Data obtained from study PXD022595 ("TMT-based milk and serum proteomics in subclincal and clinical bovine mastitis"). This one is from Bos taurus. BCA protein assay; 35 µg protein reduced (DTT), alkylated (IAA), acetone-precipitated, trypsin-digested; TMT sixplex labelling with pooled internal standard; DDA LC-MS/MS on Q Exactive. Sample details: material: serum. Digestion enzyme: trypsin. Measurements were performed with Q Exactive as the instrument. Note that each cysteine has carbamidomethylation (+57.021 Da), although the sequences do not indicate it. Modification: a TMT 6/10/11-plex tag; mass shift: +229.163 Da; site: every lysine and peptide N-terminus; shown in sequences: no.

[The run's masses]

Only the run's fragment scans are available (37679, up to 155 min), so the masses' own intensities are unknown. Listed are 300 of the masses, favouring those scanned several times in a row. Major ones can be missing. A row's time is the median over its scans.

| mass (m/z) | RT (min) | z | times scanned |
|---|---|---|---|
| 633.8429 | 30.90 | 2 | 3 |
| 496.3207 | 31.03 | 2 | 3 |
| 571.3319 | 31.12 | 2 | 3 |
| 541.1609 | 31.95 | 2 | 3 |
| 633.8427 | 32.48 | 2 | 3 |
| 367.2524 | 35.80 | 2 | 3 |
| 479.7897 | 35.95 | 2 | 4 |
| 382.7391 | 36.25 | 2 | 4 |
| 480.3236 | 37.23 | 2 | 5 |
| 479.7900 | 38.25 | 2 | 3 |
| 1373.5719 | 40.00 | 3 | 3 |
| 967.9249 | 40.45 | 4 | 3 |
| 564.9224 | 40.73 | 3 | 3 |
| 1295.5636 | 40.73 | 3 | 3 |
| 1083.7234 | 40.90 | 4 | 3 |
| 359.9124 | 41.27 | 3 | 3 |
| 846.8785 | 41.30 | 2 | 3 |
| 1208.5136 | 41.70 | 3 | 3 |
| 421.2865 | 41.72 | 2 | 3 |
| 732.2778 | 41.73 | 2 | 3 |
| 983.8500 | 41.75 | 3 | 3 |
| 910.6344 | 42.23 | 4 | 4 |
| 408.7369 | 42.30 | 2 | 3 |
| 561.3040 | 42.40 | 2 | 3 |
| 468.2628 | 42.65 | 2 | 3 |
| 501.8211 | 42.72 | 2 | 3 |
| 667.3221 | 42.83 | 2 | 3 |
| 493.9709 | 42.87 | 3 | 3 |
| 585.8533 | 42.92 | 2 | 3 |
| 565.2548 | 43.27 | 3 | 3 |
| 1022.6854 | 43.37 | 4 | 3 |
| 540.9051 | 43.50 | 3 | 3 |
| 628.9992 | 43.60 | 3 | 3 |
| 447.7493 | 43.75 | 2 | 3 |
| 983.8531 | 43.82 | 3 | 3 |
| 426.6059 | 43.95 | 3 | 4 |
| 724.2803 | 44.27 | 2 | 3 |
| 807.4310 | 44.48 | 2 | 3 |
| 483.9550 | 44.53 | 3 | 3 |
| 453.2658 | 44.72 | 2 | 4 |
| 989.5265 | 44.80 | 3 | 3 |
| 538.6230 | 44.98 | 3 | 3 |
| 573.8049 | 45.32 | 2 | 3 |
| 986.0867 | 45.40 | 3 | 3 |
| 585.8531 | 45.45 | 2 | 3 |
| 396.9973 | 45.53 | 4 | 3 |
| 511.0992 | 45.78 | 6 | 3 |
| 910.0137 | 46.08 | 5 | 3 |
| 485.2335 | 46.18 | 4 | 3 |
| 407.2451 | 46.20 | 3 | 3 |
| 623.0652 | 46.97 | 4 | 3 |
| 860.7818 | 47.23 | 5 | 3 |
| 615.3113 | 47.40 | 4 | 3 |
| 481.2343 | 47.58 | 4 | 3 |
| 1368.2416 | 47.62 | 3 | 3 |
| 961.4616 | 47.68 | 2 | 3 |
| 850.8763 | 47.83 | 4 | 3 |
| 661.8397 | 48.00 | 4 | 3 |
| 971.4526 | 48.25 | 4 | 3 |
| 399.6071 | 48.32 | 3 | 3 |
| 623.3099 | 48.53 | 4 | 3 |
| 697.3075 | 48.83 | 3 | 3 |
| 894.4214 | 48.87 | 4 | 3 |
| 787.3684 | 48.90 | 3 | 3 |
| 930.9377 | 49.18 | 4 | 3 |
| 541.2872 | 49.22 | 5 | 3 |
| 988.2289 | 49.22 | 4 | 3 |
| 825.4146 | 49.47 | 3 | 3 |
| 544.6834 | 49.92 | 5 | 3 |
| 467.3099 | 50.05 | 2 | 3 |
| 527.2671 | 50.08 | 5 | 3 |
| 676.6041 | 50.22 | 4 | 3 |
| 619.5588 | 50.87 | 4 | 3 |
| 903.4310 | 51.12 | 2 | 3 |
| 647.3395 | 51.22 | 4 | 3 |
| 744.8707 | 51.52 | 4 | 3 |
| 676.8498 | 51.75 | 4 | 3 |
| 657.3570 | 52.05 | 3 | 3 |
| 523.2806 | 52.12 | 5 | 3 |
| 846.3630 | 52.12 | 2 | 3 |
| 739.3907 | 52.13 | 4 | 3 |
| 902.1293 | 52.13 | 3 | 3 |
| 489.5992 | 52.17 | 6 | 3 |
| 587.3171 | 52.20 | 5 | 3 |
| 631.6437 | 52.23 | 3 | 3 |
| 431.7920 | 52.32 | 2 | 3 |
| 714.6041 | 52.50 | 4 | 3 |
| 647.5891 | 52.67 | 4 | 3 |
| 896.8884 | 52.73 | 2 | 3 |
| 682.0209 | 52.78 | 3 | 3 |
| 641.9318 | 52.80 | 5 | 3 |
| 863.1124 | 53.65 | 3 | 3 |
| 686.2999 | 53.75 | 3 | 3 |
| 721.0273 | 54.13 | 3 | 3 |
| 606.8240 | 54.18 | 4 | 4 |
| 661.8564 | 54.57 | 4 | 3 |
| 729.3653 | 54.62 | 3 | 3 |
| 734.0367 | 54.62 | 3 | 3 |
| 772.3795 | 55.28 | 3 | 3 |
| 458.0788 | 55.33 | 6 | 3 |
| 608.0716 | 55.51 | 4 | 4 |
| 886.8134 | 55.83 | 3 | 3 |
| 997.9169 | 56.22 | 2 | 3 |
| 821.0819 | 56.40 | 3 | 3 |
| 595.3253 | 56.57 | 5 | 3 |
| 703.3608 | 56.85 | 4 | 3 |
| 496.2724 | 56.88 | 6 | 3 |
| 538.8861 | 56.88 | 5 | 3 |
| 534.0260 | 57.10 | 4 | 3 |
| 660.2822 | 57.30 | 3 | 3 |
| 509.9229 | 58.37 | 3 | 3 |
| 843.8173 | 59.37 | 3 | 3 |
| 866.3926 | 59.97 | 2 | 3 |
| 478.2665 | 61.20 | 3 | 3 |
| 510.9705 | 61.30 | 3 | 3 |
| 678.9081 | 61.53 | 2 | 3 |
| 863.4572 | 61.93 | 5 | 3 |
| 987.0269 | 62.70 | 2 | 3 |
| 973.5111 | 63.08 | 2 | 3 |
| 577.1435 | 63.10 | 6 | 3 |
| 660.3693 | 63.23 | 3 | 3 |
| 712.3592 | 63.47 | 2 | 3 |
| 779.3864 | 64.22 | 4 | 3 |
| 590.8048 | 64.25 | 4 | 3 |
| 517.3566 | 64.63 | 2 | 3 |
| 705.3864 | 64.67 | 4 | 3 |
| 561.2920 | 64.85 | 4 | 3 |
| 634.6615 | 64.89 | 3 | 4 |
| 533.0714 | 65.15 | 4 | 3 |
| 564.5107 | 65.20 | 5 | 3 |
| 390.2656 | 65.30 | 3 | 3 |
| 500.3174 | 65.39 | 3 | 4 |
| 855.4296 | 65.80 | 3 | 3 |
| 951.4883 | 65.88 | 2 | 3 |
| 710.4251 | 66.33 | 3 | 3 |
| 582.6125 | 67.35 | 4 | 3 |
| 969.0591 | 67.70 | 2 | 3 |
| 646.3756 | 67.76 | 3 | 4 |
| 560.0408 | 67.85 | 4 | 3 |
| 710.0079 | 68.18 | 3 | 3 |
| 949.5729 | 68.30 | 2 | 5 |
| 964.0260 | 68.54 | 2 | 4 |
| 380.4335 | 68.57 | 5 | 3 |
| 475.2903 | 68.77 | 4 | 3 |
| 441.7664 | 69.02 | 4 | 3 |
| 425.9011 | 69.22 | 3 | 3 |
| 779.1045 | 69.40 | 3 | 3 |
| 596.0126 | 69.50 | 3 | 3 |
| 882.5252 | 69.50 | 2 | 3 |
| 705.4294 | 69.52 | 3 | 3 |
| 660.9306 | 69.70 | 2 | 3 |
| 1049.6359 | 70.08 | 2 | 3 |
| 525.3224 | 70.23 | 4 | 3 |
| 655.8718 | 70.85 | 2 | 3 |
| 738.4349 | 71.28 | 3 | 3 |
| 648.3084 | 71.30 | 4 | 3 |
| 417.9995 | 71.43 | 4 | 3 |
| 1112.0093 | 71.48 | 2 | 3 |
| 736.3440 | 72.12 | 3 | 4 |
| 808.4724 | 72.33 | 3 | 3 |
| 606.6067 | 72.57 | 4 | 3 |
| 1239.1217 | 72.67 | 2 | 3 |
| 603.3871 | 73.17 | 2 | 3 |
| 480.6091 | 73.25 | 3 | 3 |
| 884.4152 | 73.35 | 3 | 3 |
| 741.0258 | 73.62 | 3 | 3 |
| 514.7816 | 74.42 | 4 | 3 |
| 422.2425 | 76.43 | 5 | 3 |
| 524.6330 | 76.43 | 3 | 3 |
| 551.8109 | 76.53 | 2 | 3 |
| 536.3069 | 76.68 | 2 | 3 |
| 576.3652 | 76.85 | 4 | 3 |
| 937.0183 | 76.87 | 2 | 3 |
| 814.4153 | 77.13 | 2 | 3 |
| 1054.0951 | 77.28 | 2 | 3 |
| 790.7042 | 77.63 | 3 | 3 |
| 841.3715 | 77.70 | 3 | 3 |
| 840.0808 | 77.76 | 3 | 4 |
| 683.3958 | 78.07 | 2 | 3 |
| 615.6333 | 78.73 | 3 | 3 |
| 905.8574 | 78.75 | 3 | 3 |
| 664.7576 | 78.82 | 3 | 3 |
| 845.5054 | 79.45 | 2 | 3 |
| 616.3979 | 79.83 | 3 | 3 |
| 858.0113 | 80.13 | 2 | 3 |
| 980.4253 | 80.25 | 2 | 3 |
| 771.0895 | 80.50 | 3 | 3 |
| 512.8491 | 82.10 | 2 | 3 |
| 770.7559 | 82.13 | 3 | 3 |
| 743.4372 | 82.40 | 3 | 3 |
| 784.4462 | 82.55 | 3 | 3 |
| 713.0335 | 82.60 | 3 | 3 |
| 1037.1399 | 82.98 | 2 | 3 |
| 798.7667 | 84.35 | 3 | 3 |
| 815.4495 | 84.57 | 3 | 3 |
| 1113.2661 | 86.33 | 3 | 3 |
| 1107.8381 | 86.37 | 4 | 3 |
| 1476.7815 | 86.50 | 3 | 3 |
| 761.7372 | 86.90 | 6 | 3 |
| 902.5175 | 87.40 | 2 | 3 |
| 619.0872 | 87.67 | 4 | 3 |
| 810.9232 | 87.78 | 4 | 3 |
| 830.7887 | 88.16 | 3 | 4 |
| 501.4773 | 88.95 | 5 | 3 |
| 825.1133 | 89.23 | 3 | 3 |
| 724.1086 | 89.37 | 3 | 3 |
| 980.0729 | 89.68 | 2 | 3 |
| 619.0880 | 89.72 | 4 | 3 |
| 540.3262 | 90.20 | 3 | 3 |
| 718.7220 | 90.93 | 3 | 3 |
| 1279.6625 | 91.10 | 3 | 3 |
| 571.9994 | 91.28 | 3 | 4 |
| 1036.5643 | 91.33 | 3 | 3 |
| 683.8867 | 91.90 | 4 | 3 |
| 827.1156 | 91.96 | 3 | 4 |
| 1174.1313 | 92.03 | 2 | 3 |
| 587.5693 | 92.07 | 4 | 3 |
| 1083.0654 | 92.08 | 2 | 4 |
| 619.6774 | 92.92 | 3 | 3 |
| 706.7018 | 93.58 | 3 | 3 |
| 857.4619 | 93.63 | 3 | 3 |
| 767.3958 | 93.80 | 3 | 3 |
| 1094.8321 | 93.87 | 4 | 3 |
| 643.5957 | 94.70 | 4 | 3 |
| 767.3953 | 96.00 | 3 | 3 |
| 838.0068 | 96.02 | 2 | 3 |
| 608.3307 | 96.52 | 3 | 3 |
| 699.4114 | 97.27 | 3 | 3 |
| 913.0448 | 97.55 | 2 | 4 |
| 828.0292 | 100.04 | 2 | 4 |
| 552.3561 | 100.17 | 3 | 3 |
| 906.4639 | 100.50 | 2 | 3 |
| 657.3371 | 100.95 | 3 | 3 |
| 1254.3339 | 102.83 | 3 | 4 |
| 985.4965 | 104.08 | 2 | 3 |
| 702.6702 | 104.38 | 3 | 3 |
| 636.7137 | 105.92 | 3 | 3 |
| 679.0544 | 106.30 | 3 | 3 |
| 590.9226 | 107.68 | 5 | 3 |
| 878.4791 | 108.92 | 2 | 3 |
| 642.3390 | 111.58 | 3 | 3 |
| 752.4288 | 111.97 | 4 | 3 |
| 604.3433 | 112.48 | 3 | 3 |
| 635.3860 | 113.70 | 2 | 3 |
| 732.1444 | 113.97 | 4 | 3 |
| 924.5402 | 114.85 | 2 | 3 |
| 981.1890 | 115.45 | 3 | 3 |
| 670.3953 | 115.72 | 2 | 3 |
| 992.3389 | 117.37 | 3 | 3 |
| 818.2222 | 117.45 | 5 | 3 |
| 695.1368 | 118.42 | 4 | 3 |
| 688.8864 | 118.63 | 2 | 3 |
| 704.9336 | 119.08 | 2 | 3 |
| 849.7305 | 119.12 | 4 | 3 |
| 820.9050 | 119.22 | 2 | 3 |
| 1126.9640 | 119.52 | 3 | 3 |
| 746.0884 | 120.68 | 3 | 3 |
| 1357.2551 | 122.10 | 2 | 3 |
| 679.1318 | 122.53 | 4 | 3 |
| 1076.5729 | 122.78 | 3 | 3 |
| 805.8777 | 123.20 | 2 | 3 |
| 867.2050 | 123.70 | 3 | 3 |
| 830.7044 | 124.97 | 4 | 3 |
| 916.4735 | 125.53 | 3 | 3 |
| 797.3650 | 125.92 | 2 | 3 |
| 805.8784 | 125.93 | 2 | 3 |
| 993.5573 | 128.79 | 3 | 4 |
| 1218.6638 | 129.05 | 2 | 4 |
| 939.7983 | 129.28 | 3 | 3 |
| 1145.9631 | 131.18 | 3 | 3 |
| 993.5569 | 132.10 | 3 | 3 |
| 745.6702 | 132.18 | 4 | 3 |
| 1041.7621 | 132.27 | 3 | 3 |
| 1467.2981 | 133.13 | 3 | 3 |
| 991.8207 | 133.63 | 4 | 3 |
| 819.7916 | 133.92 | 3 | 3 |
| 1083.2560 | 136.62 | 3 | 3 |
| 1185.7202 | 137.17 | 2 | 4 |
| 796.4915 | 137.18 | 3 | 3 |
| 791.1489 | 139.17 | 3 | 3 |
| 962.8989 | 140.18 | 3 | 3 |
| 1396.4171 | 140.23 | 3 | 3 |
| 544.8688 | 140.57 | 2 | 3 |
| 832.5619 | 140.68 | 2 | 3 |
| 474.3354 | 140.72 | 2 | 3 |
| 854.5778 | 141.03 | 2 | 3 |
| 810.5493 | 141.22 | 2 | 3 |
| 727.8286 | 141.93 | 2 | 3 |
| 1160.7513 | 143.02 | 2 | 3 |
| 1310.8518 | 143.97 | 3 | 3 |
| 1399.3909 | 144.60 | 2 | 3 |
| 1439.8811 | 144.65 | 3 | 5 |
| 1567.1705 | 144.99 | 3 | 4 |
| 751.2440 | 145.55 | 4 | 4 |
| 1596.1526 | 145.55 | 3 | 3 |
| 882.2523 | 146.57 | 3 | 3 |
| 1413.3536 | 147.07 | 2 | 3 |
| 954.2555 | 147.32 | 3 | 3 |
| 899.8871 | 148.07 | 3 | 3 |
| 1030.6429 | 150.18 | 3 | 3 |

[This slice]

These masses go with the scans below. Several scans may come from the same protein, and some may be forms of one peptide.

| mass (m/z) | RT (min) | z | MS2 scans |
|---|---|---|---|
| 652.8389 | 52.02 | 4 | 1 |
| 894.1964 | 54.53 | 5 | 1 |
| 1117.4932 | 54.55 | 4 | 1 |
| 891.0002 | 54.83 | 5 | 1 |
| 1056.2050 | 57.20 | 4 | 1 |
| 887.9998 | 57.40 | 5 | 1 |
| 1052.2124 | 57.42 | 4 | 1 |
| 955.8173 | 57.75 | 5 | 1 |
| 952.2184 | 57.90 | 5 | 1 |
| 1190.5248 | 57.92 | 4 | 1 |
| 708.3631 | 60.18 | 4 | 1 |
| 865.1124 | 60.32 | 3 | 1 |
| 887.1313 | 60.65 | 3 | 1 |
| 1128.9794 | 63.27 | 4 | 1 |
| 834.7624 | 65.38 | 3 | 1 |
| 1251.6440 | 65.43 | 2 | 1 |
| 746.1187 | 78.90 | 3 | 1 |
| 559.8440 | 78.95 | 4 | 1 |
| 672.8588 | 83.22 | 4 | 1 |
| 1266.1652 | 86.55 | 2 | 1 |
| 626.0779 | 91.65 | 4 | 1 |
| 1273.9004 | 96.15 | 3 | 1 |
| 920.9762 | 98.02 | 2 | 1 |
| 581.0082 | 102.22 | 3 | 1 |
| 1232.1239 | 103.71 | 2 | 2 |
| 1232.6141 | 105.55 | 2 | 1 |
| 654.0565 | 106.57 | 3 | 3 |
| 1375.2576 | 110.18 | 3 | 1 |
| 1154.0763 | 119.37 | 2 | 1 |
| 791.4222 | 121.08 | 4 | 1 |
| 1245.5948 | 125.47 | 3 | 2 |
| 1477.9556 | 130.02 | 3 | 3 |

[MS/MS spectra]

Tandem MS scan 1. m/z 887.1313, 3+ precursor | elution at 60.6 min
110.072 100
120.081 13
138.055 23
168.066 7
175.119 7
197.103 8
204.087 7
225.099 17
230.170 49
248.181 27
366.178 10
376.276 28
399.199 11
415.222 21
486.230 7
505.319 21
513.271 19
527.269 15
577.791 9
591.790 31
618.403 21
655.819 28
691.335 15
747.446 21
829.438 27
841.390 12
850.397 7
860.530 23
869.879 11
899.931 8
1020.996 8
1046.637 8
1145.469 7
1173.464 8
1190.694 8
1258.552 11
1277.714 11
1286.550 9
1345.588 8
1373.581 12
Ion assignments:
ion	m/z
imm H	110.072
internal-SH-CO	197.103
internal-SH	225.099
cleaved tag	230.170
y1	376.276
b6^2	415.222
y2	505.319
b8^2	527.269
b9^2	591.790
y3	618.403
b10^2	655.819
b11^2	691.335
y4	747.446
b6	829.438
b15-H2O^2	841.390
b15^2	850.397
y5	860.530
b16^2	899.931
b18^2	1020.996
y7	1046.637
y9	1190.694
y10	1277.714
Candidate peptides:
#1 RAEAGDSHEQASGSSVLELEK picked at isotope +1: 99%
From: Protein HP-25 homolog 1 (Q2KIX7)

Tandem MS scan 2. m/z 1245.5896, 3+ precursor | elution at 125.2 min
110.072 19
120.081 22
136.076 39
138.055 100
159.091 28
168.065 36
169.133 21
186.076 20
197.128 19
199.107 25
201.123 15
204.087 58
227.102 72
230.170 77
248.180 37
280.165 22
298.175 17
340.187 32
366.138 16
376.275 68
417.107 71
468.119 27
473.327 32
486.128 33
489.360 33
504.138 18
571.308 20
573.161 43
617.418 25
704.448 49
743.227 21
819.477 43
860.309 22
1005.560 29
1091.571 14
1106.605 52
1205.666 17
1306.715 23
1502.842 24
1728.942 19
Ion assignments: no assignments
Candidate peptides: no peptide assigned

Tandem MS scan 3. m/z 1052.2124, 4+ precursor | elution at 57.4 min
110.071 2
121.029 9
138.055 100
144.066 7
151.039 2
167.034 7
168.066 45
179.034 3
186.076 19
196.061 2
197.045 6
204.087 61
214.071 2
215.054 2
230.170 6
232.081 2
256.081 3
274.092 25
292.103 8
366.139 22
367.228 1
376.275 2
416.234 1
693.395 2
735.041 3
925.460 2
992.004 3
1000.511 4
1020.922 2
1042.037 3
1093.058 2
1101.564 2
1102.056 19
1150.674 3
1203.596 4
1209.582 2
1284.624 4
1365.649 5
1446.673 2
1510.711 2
Ion assignments:
ion	m/z
imm H	110.071
HexNAc fragment	138.055
HexNAc fragment	144.066
HexNAc-2H2O	168.066
HexNAc-H2O	186.076
HexNAc	204.087
cleaved tag	230.170
NeuAc-H2O	274.092
NeuAc	292.103
HexHexNAc	366.139
b1	367.228
y1	376.275
Y1^3	735.041
b6	925.460
Y0^2	1000.511
Y1^2	1102.056
Y2^2	1203.596
b8	1209.582
Y3^2	1284.624
Y4^2	1365.649
Y5^2	1446.673
b11	1510.711
Candidate peptides:
#1 HTEQAEFHVSDN(+2204.77)K picked at isotope +1: 90%
From: Serpin A3-1 (SERPINA3-1, Q9TTE1) (or a close relative)

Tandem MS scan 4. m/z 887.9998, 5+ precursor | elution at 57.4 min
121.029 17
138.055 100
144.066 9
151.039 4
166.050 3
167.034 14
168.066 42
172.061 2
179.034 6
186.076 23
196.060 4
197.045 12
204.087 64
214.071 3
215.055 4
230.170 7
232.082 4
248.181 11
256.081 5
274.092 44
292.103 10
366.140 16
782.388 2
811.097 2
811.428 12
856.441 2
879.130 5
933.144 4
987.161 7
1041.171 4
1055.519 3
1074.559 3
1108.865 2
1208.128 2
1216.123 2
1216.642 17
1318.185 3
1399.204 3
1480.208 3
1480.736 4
Ion assignments: no assignments
Candidate peptides: not identified

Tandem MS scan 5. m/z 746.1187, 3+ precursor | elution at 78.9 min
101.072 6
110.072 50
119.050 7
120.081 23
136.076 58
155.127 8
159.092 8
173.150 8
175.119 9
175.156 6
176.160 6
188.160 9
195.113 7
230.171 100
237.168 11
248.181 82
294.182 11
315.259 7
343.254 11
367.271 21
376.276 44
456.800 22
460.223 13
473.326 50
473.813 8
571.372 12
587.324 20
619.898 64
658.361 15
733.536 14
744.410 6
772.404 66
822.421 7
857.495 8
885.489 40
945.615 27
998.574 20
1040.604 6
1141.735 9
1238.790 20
Ion assignments:
ion	m/z
internal-PP	195.113
cleaved tag	230.171
internal-PPV	294.182
a1	315.259
b1	343.254
y2^2	367.271
y1	376.276
y6^2	571.372
b3	587.324
y7^2	619.898
b4	658.361
y2	733.536
a5	744.410
b5	772.404
a6	857.495
b6	885.489
y4	945.615
b7	998.574
y6	1141.735
y7	1238.790
Candidate peptides:
#1 IEDANLIPPVPDKK: 90%
From: Thrombospondin-1 (THBS1, Q28178)

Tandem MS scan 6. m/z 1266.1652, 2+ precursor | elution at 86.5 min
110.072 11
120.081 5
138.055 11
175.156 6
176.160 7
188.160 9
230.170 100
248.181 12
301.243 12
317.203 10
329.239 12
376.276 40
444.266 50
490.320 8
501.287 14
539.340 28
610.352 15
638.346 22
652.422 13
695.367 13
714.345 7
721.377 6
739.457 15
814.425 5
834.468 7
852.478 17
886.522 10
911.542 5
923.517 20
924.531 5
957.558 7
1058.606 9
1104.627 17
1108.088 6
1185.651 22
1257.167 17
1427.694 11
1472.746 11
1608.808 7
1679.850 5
Ion assignments:
ion	m/z
imm H	110.072
imm F	120.081
cleaved tag	230.170
a1	301.243
b1	329.239
y1	376.276
b2	444.266
b3	501.287
y2	539.340
a4	610.352
b4	638.346
y3	652.422
b12^2	714.345
b5-H2O	721.377
y4	739.457
b6-H2O	834.468
b6	852.478
y5	886.522
b7	923.517
y6	957.558
y7	1104.627
parent-H2O^2	1257.167
b12	1427.694
y12	1608.808
y13	1679.850
Candidate peptides:
#1 VDGHTLASSNTDFAFSLYK: 99%
From: Serpin A3-1 (SERPINA3-1, Q9TTE1) (or a close relative)

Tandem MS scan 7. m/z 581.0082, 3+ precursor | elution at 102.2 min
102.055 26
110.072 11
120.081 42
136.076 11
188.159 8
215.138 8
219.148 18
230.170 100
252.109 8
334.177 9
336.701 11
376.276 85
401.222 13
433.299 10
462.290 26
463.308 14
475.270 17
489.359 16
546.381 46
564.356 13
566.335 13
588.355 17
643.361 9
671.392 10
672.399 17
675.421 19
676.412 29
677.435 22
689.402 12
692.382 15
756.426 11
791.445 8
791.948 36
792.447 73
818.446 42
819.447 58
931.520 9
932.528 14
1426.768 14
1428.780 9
Ion assignments:
ion	m/z
imm E	102.055
cleaved tag	230.170
y1	376.276
y6^2	462.290
b3	475.270
y2	489.359
y3	546.381
b4	588.355
b5-H2O	671.392
b5	689.402
b6	818.446
b7	931.520
Candidate peptides:
#1 GSTLTEILEGLK + a sodium ion in place of a proton (+21.982 Da) (site open): 90%
From: Serpin A3-1 (SERPINA3-1, Q9TTE1) (or a close relative)

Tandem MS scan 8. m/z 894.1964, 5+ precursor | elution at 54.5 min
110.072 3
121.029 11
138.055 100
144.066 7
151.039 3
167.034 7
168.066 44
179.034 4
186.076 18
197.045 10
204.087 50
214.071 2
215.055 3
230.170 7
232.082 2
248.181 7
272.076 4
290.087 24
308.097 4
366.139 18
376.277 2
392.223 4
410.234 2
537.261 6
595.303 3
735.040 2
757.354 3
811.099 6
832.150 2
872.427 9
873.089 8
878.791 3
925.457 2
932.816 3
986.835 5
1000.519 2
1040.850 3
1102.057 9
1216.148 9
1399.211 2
Ion assignments: no assignments
Candidate peptides: no peptide assigned

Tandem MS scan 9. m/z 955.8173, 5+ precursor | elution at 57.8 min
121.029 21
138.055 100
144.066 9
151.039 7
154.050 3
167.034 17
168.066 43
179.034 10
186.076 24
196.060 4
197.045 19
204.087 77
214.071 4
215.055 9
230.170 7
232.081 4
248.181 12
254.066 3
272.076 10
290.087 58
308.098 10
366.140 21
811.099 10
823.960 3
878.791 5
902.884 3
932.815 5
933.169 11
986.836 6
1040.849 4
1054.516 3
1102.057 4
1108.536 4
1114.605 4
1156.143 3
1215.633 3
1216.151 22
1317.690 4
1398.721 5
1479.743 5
Ion assignments: no assignments
Candidate peptides: no confident match

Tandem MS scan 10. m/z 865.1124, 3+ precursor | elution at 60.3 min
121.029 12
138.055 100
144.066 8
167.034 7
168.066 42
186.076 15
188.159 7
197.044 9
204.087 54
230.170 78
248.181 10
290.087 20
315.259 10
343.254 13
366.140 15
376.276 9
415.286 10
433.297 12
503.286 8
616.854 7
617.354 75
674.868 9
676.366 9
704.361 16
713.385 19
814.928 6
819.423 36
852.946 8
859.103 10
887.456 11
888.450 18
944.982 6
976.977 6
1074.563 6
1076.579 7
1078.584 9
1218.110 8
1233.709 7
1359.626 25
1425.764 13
Ion assignments:
ion	m/z
cleaved tag	230.170
a1	315.259
b1	343.254
y1	376.276
y2-H2O	415.286
y2	433.297
b2	503.286
y7^2	617.354
y8^2	674.868
a4	676.366
b4	704.361
y5	819.423
y11^2	852.946
parent-NH3^3	859.103
b12^2	887.456
b6	888.450
y13^2	944.982
y7	1233.709
b10	1359.626
Candidate peptides:
#1 LCNSPSPQMN(+0.98)GKPCEGK picked at isotope +1: 90%
From: Thrombospondin-1 (THBS1, Q28178)

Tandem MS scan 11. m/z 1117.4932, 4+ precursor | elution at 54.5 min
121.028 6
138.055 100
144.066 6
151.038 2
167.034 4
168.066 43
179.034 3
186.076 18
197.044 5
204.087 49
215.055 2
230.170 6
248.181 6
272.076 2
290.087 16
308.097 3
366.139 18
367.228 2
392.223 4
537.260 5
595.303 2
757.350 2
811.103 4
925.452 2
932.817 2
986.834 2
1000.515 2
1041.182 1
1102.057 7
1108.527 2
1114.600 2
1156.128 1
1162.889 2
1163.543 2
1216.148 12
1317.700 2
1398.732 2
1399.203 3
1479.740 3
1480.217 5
Ion assignments: no assignments
Candidate peptides: unidentified

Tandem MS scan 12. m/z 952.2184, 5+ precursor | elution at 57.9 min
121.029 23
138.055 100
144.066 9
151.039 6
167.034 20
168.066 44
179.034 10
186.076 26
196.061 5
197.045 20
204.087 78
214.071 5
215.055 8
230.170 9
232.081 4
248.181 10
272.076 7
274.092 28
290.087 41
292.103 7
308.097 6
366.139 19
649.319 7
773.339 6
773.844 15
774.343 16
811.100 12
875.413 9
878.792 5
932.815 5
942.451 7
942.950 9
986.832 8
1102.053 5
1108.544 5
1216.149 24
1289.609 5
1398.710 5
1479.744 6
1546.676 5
Ion assignments: no assignments
Candidate peptides: no peptide assigned

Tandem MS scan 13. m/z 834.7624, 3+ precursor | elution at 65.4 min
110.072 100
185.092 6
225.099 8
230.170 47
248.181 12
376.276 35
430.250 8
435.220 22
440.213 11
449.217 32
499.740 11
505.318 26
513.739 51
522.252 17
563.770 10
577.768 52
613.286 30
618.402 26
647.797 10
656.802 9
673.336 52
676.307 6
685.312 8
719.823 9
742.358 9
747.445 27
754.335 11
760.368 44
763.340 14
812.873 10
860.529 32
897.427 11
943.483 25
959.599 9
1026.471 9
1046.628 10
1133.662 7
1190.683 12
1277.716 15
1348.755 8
Ion assignments:
ion	m/z
imm H	110.072
internal-SH	225.099
cleaved tag	230.170
y1	376.276
b2	430.250
b7-H2O^2	440.213
b7^2	449.217
y2	505.318
b8^2	513.739
b9^2	577.768
b10^2	613.286
y3	618.402
b11-H2O^2	647.797
b11^2	656.802
b5	673.336
b12-H2O^2	676.307
b12^2	685.312
b13-H2O^2	719.823
b6-H2O	742.358
y4	747.445
b6	760.368
b14-H2O^2	763.340
b15-H2O^2	812.873
y5	860.529
b7	897.427
y6	959.599
b8	1026.471
y7	1046.628
y8	1133.662
y9	1190.683
y10	1277.716
y11	1348.755
Candidate peptides:
#1 AEAGDSHEQASGSSVLELEK: 99%
From: Protein HP-25 homolog 1 (Q2KIX7)

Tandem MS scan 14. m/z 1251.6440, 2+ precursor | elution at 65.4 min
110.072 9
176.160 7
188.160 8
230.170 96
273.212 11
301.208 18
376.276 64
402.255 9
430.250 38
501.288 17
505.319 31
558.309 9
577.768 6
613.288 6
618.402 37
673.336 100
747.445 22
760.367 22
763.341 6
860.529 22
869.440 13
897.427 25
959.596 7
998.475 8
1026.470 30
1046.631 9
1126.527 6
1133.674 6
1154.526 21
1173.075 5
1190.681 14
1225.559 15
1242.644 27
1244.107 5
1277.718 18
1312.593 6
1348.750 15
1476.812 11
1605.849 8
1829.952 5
The same neutral mass as scan 13, in a different charge state and at about the same time. Recurring here: that scan's y3, y4, y5, y6, y7, y9, y10 and y11.
Ion assignments:
ion	m/z
imm H	110.072
cleaved tag	230.170
a1	273.212
b1	301.208
y1	376.276
a2	402.255
b2	430.250
b3	501.288
y2	505.319
b4	558.309
b10^2	613.288
y3	618.402
b5	673.336
y4	747.445
b6	760.367
b14-H2O^2	763.341
y5	860.529
b7	897.427
y6	959.596
a8	998.475
b8	1026.470
y7	1046.631
a9	1126.527
b9	1154.526
y9	1190.681
b10	1225.559
parent-H2O^2	1242.644
y10	1277.718
b11	1312.593
y11	1348.750
y12	1476.812
y13	1605.849
y15	1829.952
Candidate peptides:
#1 AEAGDSHEQASGSSVLELEK: 99%
From: Protein HP-25 homolog 1 (Q2KIX7)

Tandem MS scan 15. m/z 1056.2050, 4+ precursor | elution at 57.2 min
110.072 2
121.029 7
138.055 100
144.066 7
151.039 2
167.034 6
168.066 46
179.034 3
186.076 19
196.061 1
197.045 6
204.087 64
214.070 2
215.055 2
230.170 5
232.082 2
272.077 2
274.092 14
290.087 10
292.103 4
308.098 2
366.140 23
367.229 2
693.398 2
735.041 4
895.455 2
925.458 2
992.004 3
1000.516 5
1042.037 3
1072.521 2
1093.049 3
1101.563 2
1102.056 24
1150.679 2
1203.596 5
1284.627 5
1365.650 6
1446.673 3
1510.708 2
Ion assignments:
ion	m/z
imm H	110.072
HexNAc fragment	138.055
HexNAc fragment	144.066
HexNAc-2H2O	168.066
HexNAc-H2O	186.076
HexNAc	204.087
cleaved tag	230.170
NeuAc-H2O	274.092
NeuGc-H2O	290.087
NeuAc	292.103
NeuGc	308.098
HexHexNAc	366.140
b1	367.229
Y1^3	735.041
b6	925.458
Y0^2	1000.516
b7	1072.521
Y1^2	1102.056
Y2^2	1203.596
Y3^2	1284.627
Y4^2	1365.650
Y5^2	1446.673
b11	1510.708
Candidate peptides:
#1 HTEQAEFHVSDN(+2220.77)K picked at isotope +1: 90%
From: Serpin A3-1 (SERPINA3-1, Q9TTE1) (or a close relative)

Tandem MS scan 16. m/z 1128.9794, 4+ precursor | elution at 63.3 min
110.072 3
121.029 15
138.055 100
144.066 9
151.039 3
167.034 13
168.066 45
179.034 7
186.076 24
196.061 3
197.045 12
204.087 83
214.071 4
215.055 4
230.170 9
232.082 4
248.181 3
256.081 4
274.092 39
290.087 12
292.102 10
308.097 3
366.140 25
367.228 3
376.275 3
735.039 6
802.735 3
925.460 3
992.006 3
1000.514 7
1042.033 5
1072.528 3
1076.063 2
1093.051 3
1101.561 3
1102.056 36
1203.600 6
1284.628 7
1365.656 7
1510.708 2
Ion assignments:
ion	m/z
imm H	110.072
HexNAc fragment	138.055
HexNAc fragment	144.066
HexNAc-2H2O	168.066
HexNAc-H2O	186.076
HexNAc	204.087
cleaved tag	230.170
NeuAc-H2O	274.092
NeuGc-H2O	290.087
NeuAc	292.102
NeuGc	308.097
HexHexNAc	366.140
b1	367.228
y1	376.275
Y1^3	735.039
Y2^3	802.735
b6	925.460
Y0^2	1000.514
b7	1072.528
Y1^2	1102.056
Y2^2	1203.600
Y3^2	1284.628
Y4^2	1365.656
b11	1510.708
Candidate peptides:
#1 HTEQAEFHVSDN(+2511.86)K picked at isotope +1: 90%
From: Serpin A3-1 (SERPINA3-1, Q9TTE1) (or a close relative)

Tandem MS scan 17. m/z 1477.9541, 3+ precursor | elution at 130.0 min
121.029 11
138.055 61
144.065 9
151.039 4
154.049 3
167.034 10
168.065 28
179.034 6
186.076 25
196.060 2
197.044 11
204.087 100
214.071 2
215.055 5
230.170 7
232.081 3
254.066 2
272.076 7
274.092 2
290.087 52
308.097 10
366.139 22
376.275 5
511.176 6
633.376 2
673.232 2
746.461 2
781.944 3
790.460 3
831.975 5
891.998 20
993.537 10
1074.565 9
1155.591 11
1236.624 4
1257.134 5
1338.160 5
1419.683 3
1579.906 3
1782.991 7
Ion assignments:
ion	m/z
HexNAc fragment	138.055
HexNAc fragment	144.065
HexNAc-2H2O	168.065
HexNAc-H2O	186.076
HexNAc	204.087
cleaved tag	230.170
NeuGc-H2O	290.087
NeuGc	308.097
HexHexNAc	366.139
y1	376.275
y3	633.376
y4	746.461
Y0^2	790.460
Y1^2	891.998
Y2^2	993.537
Y3^2	1074.565
Y4^2	1155.591
Y5^2	1236.624
Y0	1579.906
Y1	1782.991
Candidate peptides:
#1 FNLTEIQEK carrying about 2852 Da of N-glycan of unsettled composition: 90%
From: Serpin A3-1 (SERPINA3-1, Q9TTE1) (or a close relative)

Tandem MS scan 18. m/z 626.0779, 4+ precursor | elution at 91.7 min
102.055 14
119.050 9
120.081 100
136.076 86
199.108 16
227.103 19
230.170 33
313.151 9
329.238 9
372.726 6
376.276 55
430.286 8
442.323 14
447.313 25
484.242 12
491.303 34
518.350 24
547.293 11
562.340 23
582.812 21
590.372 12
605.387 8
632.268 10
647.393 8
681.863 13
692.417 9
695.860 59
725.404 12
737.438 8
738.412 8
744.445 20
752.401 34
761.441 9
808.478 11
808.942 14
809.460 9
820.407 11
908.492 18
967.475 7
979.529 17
Ion assignments:
ion	m/z
imm E	102.055
imm F	120.081
imm Y	136.076
internal-PT	199.108
internal-PE	227.103
cleaved tag	230.170
internal-PTN	313.151
b1	329.238
y5^2	372.726
y1	376.276
y2-NH3	430.286
b2	442.323
y2	447.313
y3	518.350
b3	605.387
internal-PTNFGD	632.268
y4	647.393
b4	692.417
y5	744.445
b5-H2O	761.441
b6	908.492
b7	979.529
Candidate peptides:
#1 VLYSSEAFPTNFGDPEAAK: 99%
From: a variant or close relative of Serpin A3-1 (SERPINA3-1, Q9TTE1)
Looks chimeric with: TVM(+15.99)ENFVAFVDK (3+, m/z 625.35): y2 491.303, y3 590.372, y4 737.438, y5 808.478, b5 820.407, b6 967.475

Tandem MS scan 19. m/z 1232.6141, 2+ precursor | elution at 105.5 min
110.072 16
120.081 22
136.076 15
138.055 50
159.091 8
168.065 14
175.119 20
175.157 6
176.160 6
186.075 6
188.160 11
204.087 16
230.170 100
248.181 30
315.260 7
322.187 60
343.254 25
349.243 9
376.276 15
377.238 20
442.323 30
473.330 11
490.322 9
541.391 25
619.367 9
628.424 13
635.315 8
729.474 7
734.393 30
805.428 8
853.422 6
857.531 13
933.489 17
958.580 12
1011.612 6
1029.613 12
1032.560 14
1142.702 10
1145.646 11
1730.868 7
Ion assignments:
ion	m/z
imm F	120.081
imm Y	136.076
y1	175.119
cleaved tag	230.170
y2	322.187
a1	349.243
b1	377.238
b2	490.322
b3	619.367
y5	635.315
b4	734.393
b5	805.428
y7	853.422
b6	933.489
b7	1032.560
b8	1145.646
Candidate peptides:
#1 FIEDAQVLYSSEAFPTN(+0.98)FR: 99%
From: Serpin A3-1 (SERPINA3-1, Q9TTE1) (or a close relative)

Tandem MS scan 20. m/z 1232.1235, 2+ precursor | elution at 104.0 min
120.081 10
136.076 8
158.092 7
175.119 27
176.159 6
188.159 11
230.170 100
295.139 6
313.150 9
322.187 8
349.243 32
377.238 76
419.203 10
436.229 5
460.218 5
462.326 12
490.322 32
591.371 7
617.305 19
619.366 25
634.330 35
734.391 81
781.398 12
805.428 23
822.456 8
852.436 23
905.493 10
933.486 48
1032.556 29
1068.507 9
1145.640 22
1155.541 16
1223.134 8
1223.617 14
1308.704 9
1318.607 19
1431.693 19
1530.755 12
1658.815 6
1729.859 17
Compared with scan 19, the neutral mass is about 0.98 Da lighter. The peaks in common include scan 19's b3, b4, b5, b6, b7, b8, y1 and y2. Moved by the same mass: that scan's y5 to 634.330, y7 to 852.436.
Ion assignments:
ion	m/z
imm F	120.081
imm Y	136.076
y1-NH3	158.092
y1	175.119
cleaved tag	230.170
internal-PTN-H2O	295.139
internal-PTN	313.150
y2	322.187
a1	349.243
b1	377.238
y3-NH3	419.203
y3	436.229
internal-FPTN	460.218
a2	462.326
b2	490.322
a3	591.371
y5-NH3	617.305
b3	619.366
y5	634.330
b4	734.391
y6	781.398
b5	805.428
y7	852.436
a6	905.493
b6	933.486
b7	1032.556
y9	1068.507
b8	1145.640
y10	1155.541
parent-NH3^2	1223.617
b9	1308.704
y11	1318.607
y12	1431.693
y13	1530.755
y14	1658.815
y15	1729.859
Candidate peptides:
#1 FIEDAQVLYSSEAFPTNFR: 99%
From: Serpin A3-1 (SERPINA3-1, Q9TTE1) (or a close relative)

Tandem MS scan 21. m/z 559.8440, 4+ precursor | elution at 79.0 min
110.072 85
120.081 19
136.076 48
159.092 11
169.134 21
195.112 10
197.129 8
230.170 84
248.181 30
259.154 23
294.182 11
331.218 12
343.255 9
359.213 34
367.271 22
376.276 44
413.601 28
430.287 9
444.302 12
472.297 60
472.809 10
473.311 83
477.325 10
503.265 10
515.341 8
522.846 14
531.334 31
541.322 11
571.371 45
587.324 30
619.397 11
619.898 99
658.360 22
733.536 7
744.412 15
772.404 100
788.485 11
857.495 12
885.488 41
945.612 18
Same neutral mass as scan 5, in a different charge state and at about the same time. The peaks in common include scan 5's b5, b6, y1, y2, y2^2, y4, y6^2 and y7^2.
Ion assignments:
ion	m/z
internal-PV-CO	169.134
internal-PP	195.112
internal-PV	197.129
cleaved tag	230.170
internal-PPV	294.182
b1	343.255
y2^2	367.271
y1	376.276
y7^3	413.601
a2	444.302
b2	472.297
y4^2	473.311
y5^2	522.846
y6^2	571.371
b3	587.324
y7^2	619.898
b4	658.360
y2	733.536
a5	744.412
b5	772.404
a6	857.495
b6	885.488
y4	945.612
Candidate peptides:
#1 IEDANLIPPVPDKK: 99%
From: Thrombospondin-1 (THBS1, Q28178)

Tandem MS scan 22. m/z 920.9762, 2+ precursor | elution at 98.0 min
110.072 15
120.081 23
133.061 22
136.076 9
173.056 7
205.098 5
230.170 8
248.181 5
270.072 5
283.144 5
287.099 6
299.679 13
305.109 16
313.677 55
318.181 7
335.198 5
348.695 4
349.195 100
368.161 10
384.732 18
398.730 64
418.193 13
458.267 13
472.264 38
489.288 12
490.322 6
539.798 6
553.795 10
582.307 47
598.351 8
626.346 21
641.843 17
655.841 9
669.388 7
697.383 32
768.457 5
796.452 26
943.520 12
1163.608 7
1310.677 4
Ion assignments:
ion	m/z
imm H	110.072
imm F	120.081
y1	133.061
imm Y	136.076
y2-NH3	173.056
internal-GF	205.098
cleaved tag	230.170
y3-H2O	287.099
y3	305.109
internal-AVF	318.181
internal-FYG	368.161
y4	418.193
b7^2	472.264
b3	489.288
b8^2	553.795
b9^2	582.307
a4	598.351
b4	626.346
b10^2	655.841
a5	669.388
b5	697.383
a6	768.457
b6	796.452
b7	943.520
b9	1163.608
b10	1310.677
Candidate peptides:
#1 GTTHAVFYGFLLN(+0.98)GN: 90%
#2 GTTHAVFYGFLLNGN(+0.98): 5%
Same sequence; the site is what is uncertain.
From: Protein HP-25 homolog 1 (Q2KIX7)

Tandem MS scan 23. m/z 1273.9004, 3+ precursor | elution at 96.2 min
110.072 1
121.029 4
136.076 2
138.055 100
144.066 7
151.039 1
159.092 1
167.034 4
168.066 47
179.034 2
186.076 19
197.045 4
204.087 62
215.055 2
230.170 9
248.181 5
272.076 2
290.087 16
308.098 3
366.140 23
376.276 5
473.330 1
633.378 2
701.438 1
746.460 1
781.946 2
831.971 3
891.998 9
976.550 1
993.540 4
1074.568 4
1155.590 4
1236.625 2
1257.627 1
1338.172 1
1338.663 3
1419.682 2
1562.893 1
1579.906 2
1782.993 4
Ion assignments:
ion	m/z
HexNAc fragment	138.055
HexNAc fragment	144.066
HexNAc-2H2O	168.066
HexNAc-H2O	186.076
HexNAc	204.087
cleaved tag	230.170
HexHexNAc	366.140
y1	376.276
y3	633.378
y4	746.460
Y1^2	891.998
y6	976.550
Y2^2	993.540
Y3^2	1074.568
Y4^2	1155.590
Y5^2	1236.625
Y0	1579.906
Y1	1782.993
Candidate peptides:
#1 FNLTEIQEK with an N-glycan of about 2239 Da, composition not settled, taking the precursor as the M+1 isotope peak: 90%
From: Serpin A3-1 (SERPINA3-1, Q9TTE1) (or a close relative)

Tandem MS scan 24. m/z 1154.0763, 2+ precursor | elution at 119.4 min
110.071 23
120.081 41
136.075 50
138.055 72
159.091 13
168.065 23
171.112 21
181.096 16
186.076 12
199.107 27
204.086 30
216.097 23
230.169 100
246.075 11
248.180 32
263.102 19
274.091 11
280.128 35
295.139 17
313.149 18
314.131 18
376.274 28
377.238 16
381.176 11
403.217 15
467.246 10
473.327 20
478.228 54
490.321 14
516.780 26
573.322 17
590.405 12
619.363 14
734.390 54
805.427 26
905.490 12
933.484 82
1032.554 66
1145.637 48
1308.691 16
Against scan 20, this peptide measures about 156.09 Da lighter. The peaks in common include scan 20's b2, b3, b4, b5, b6, b7, b8 and b9. Shifted by that mass: scan 20's y3 to 280.128 (y2 here), y5 to 478.228 (y4 here).
Ion assignments:
ion	m/z
imm F	120.081
imm Y	136.075
internal-PT-CO	171.112
internal-PT-H2O	181.096
internal-PT	199.107
internal-TN	216.097
cleaved tag	230.169
y2-NH3	263.102
y2	280.128
internal-PTN-H2O	295.139
internal-PTN	313.149
b1	377.238
y3	381.176
y4	478.228
b2	490.321
b3	619.363
b4	734.390
b5	805.427
a6	905.490
b6	933.484
b7	1032.554
b8	1145.637
b9	1308.691
Candidate peptides:
#1 FIEDAQVLYSSEAFPTNF: 99%
From: Serpin A3-1 (SERPINA3-1, Q9TTE1) (or a close relative)

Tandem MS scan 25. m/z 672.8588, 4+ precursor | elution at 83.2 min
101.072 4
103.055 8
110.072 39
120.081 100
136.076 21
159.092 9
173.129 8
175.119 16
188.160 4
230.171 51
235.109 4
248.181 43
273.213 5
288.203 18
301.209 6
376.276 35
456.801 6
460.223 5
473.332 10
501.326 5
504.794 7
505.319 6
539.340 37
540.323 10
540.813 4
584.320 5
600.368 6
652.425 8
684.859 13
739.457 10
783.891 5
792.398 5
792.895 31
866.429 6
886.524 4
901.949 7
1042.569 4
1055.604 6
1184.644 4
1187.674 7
Relative to scan 6, this peptide measures about 157.09 Da heavier. Shared peaks include that scan's y1, y2, y3, y4 and y5. Moved by the same mass, divided by the ion's charge: scan 6's b12^2 to 792.895 (b13^2 here).
Ion assignments:
ion	m/z
imm H	110.072
imm F	120.081
imm Y	136.076
cleaved tag	230.171
internal-FS	235.109
y1	376.276
b7^2	504.794
y2	539.340
b3	600.368
y3	652.425
b11^2	684.859
y4	739.457
b13-H2O^2	783.891
b13^2	792.895
b14^2	866.429
y5	886.524
b15^2	901.949
Candidate peptides:
#1 RVDGHTLASSN(+0.98)TDFAFSLYK: 70%
#2 something unlisted: 30%
From: Serpin A3-1 (SERPINA3-1, Q9TTE1) (or a close relative), if the peptide is right

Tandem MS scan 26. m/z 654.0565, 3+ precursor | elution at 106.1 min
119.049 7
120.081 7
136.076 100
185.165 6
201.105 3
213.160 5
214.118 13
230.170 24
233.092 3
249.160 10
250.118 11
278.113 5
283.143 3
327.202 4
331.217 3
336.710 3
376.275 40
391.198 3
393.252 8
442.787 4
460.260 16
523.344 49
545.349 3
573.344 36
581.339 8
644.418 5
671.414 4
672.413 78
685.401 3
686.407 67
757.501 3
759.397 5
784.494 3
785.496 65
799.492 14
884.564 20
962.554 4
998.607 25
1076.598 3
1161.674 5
Ion assignments:
ion	m/z
imm F	120.081
imm Y	136.076
internal-LV-CO	185.165
internal-LV	213.160
internal-VN	214.118
cleaved tag	230.170
internal-NY-CO	250.118
internal-NY	278.113
internal-LVN	327.202
b1	331.217
y1	376.275
internal-NYI	391.198
b2	460.260
y2	523.344
a3	545.349
b3	573.344
a4	644.418
b4	672.413
y3	686.407
a5	757.501
b5	785.496
y4	799.492
b6	884.564
y5	962.554
b7	998.607
y6	1076.598
b8	1161.674
Candidate peptides:
#1 TELVLVNYIYFK: 99%
From: Serpin A3-1 (SERPINA3-1, Q9TTE1) (or a close relative)

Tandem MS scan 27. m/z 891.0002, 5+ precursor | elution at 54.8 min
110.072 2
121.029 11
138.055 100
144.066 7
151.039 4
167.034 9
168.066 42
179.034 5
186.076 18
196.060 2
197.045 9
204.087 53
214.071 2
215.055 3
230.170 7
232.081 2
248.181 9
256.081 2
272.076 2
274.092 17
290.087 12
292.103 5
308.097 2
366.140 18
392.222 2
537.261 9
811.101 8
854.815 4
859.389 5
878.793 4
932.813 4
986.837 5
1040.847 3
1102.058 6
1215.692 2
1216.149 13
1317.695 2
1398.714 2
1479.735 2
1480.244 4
Ion assignments: no assignments
Candidate peptides: none found

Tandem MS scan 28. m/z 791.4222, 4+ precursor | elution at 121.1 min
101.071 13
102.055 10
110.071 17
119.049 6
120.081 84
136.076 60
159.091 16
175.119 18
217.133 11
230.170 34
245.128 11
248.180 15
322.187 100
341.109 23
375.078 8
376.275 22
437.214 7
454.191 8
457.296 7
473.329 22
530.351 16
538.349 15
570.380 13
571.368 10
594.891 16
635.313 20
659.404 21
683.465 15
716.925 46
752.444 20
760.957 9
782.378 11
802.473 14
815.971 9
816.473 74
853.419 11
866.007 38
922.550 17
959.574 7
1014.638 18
Relative to scan 19, this peptide measures about 698.45 Da heavier. The peaks in common include that scan's y1, y2, y5 and y7.
Ion assignments:
ion	m/z
imm Q	101.071
imm E	102.055
imm F	120.081
imm Y	136.076
y1	175.119
internal-FP-CO	217.133
cleaved tag	230.170
internal-FP	245.128
y2	322.187
y3	437.214
b5^2	538.349
b3	571.368
b6^2	594.891
y5	635.313
b8^2	716.925
b9^2	752.444
y6	782.378
b10^2	816.473
y7	853.419
b11^2	866.007
b12^2	922.550
Candidate peptides:
#1 LLDKFIEDAQVLYSSEAFPTN(+0.98)FR: 99%
From: Serpin A3-1 (SERPINA3-1, Q9TTE1) (or a close relative)

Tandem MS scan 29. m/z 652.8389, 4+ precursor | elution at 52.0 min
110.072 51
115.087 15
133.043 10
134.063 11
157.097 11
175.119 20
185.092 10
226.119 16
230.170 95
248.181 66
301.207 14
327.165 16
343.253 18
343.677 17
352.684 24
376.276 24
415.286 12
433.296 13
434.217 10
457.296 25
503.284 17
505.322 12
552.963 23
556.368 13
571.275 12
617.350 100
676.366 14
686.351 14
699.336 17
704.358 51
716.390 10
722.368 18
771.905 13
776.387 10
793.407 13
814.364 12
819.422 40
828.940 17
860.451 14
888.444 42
Ion assignments:
ion	m/z
imm C(cam)	133.043
cleaved tag	230.170
b1	343.253
y4-H2O^2	352.684
y1	376.276
y2-H2O	415.286
y2	433.296
b2	503.284
y7^2	617.350
a4	676.366
b4-H2O	686.351
b4	704.358
y4	722.368
y5	819.422
y11^2	860.451
b6	888.444
Candidate peptides:
#1 LCNSPSPQM(+15.99)NGKPCEGK picked at isotope +1: 85%
#2 LCNSPSP(+15.99)QMNGKPCEGK picked at isotope +1: 10%
Same sequence; the site is what is uncertain.
From: Thrombospondin-1 (THBS1, Q28178)

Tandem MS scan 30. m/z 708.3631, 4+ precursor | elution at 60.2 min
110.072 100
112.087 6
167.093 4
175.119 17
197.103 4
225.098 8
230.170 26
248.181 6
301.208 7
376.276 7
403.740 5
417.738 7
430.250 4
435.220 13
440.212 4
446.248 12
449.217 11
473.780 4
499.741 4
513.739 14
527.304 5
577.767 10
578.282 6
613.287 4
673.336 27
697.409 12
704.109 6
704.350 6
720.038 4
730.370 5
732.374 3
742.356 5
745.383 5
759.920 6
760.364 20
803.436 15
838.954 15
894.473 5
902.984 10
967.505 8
Compared with scan 14, this peptide measures about 328.15 Da heavier. Shared peaks include that scan's b1, b2, b5, b6 and b10^2.
Ion assignments:
ion	m/z
imm H	110.072
imm R-NH3	112.087
y1	175.119
internal-SH-CO	197.103
internal-SH	225.098
cleaved tag	230.170
b1	301.208
b2	430.250
b7-H2O^2	440.212
b7^2	449.217
y6^2	473.780
b8^2	513.739
b9^2	577.767
b10^2	613.287
b5	673.336
parent-NH3^4	704.109
y18^3	720.038
a6	732.374
b6-H2O	742.356
y12^2	759.920
b6	760.364
y13^2	803.436
y14^2	838.954
y15-NH3^2	894.473
y15^2	902.984
y16^2	967.505
Candidate peptides:
#1 AEAGDSHEQASGSSVLELEKGDR: 99%
From: Protein HP-25 homolog 1 (Q2KIX7)

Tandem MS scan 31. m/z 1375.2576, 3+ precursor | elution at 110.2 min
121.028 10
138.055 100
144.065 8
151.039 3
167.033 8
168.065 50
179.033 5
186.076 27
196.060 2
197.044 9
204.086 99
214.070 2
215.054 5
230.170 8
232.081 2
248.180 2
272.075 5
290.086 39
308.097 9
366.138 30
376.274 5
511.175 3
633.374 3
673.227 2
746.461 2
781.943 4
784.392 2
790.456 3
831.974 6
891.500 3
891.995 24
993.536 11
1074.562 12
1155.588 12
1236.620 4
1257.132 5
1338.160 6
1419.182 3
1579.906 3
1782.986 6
Ion assignments:
ion	m/z
HexNAc fragment	138.055
HexNAc fragment	144.065
HexNAc-2H2O	168.065
HexNAc-H2O	186.076
HexNAc	204.086
cleaved tag	230.170
NeuGc-H2O	290.086
NeuGc	308.097
HexHexNAc	366.138
y1	376.274
y3	633.374
y4	746.461
Y0^2	790.456
Y1^2	891.995
Y2^2	993.536
Y3^2	1074.562
Y4^2	1155.588
Y5^2	1236.620
Y0	1579.906
Y1	1782.986
Candidate peptides:
#1 FN(+2543.85)LTEIQEK: 90%
From: Serpin A3-1 (SERPINA3-1, Q9TTE1) (or a close relative)

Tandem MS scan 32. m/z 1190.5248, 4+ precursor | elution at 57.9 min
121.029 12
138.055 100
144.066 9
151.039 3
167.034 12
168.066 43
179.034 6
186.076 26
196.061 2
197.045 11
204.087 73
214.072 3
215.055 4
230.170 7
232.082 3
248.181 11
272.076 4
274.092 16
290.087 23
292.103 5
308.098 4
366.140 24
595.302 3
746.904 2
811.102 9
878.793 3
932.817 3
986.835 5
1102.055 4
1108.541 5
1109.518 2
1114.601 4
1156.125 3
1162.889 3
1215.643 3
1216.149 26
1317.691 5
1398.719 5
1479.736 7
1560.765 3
Ion assignments: no assignments
Candidate peptides: not identified

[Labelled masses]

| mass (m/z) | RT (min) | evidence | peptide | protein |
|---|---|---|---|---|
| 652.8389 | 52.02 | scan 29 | LCNSPSPQM(+15.99)NGKPCEGK picked at isotope +1 (site uncertain) | THBS1 |
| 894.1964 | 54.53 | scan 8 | unlabelled | - |
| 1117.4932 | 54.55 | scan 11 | unlabelled | - |
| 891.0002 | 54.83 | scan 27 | unlabelled | - |
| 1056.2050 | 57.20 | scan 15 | HTEQAEFHVSDN(+2220.77)K picked at isotope +1 | SERPINA3-1 (or a close relative) |
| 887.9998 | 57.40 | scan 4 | unlabelled | - |
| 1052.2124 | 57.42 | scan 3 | HTEQAEFHVSDN(+2204.77)K picked at isotope +1 | SERPINA3-1 (or a close relative) |
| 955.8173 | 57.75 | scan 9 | unlabelled | - |
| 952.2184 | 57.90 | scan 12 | unlabelled | - |
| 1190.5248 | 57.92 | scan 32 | unlabelled | - |
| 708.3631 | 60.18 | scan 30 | AEAGDSHEQASGSSVLELEKGDR | Protein HP-25 homolog 1 (Q2KIX7) |
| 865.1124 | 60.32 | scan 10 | LCNSPSPQMN(+0.98)GKPCEGK picked at isotope +1 | THBS1 |
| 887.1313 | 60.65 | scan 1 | RAEAGDSHEQASGSSVLELEK picked at isotope +1 | Protein HP-25 homolog 1 (Q2KIX7) |
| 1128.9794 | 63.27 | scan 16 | HTEQAEFHVSDN(+2511.86)K picked at isotope +1 | SERPINA3-1 (or a close relative) |
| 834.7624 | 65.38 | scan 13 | AEAGDSHEQASGSSVLELEK | Protein HP-25 homolog 1 (Q2KIX7) |
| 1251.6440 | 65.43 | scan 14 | AEAGDSHEQASGSSVLELEK | Protein HP-25 homolog 1 (Q2KIX7) |
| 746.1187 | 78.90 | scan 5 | IEDANLIPPVPDKK | THBS1 |
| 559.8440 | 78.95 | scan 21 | IEDANLIPPVPDKK | THBS1 |
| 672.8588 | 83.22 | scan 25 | RVDGHTLASSN(+0.98)TDFAFSLYK (uncertain) | SERPINA3-1 (or a close relative), if the peptide is right |
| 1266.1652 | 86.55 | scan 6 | VDGHTLASSNTDFAFSLYK | SERPINA3-1 (or a close relative) |
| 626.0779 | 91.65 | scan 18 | VLYSSEAFPTNFGDPEAAK | a variant or close relative of SERPINA3-1 |
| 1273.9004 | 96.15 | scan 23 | FNLTEIQEK plus an N-glycan near 2239 Da; its composition is open, taking the precursor as the M+1 isotope peak | SERPINA3-1 (or a close relative) |
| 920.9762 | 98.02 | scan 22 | GTTHAVFYGFLLN(+0.98)GN (site uncertain) | Protein HP-25 homolog 1 (Q2KIX7) |
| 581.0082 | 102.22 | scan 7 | GSTLTEILEGLK and a sodium ion in place of a proton (+21.982 Da), position not fixed by the fragments | SERPINA3-1 (or a close relative) |
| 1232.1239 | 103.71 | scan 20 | FIEDAQVLYSSEAFPTNFR | SERPINA3-1 (or a close relative) |
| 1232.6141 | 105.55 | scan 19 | FIEDAQVLYSSEAFPTN(+0.98)FR | SERPINA3-1 (or a close relative) |
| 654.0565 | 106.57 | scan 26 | TELVLVNYIYFK | SERPINA3-1 (or a close relative) |
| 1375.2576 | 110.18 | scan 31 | FN(+2543.85)LTEIQEK | SERPINA3-1 (or a close relative) |
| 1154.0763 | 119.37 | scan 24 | FIEDAQVLYSSEAFPTNF | SERPINA3-1 (or a close relative) |
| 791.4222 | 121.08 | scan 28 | LLDKFIEDAQVLYSSEAFPTN(+0.98)FR | SERPINA3-1 (or a close relative) |
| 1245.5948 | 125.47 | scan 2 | unlabelled | - |
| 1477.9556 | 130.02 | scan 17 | FNLTEIQEK carrying about 2852 Da of N-glycan of unsettled composition | SERPINA3-1 (or a close relative) |

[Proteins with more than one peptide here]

- Scans 1, 13, 14, 22 and 30: 4 peptides of Protein HP-25 homolog 1 (Q2KIX7). These scans cover residues 160-183 and 198-212 of its 212 residues.
- Scans 3, 6, 7, 15, 16, 17, 18, 19, 20, 23, 24, 26, 28 and 31: 9 peptides of Serpin A3-1 (SERPINA3-1, Q9TTE1) or of its close relatives. Scan 25 may belong here too.
- Scans 5, 10, 21 and 29: 2 peptides of Thrombospondin-1 (THBS1, Q28178). These scans cover residues 61-74 and 461-477 of its 1170 residues.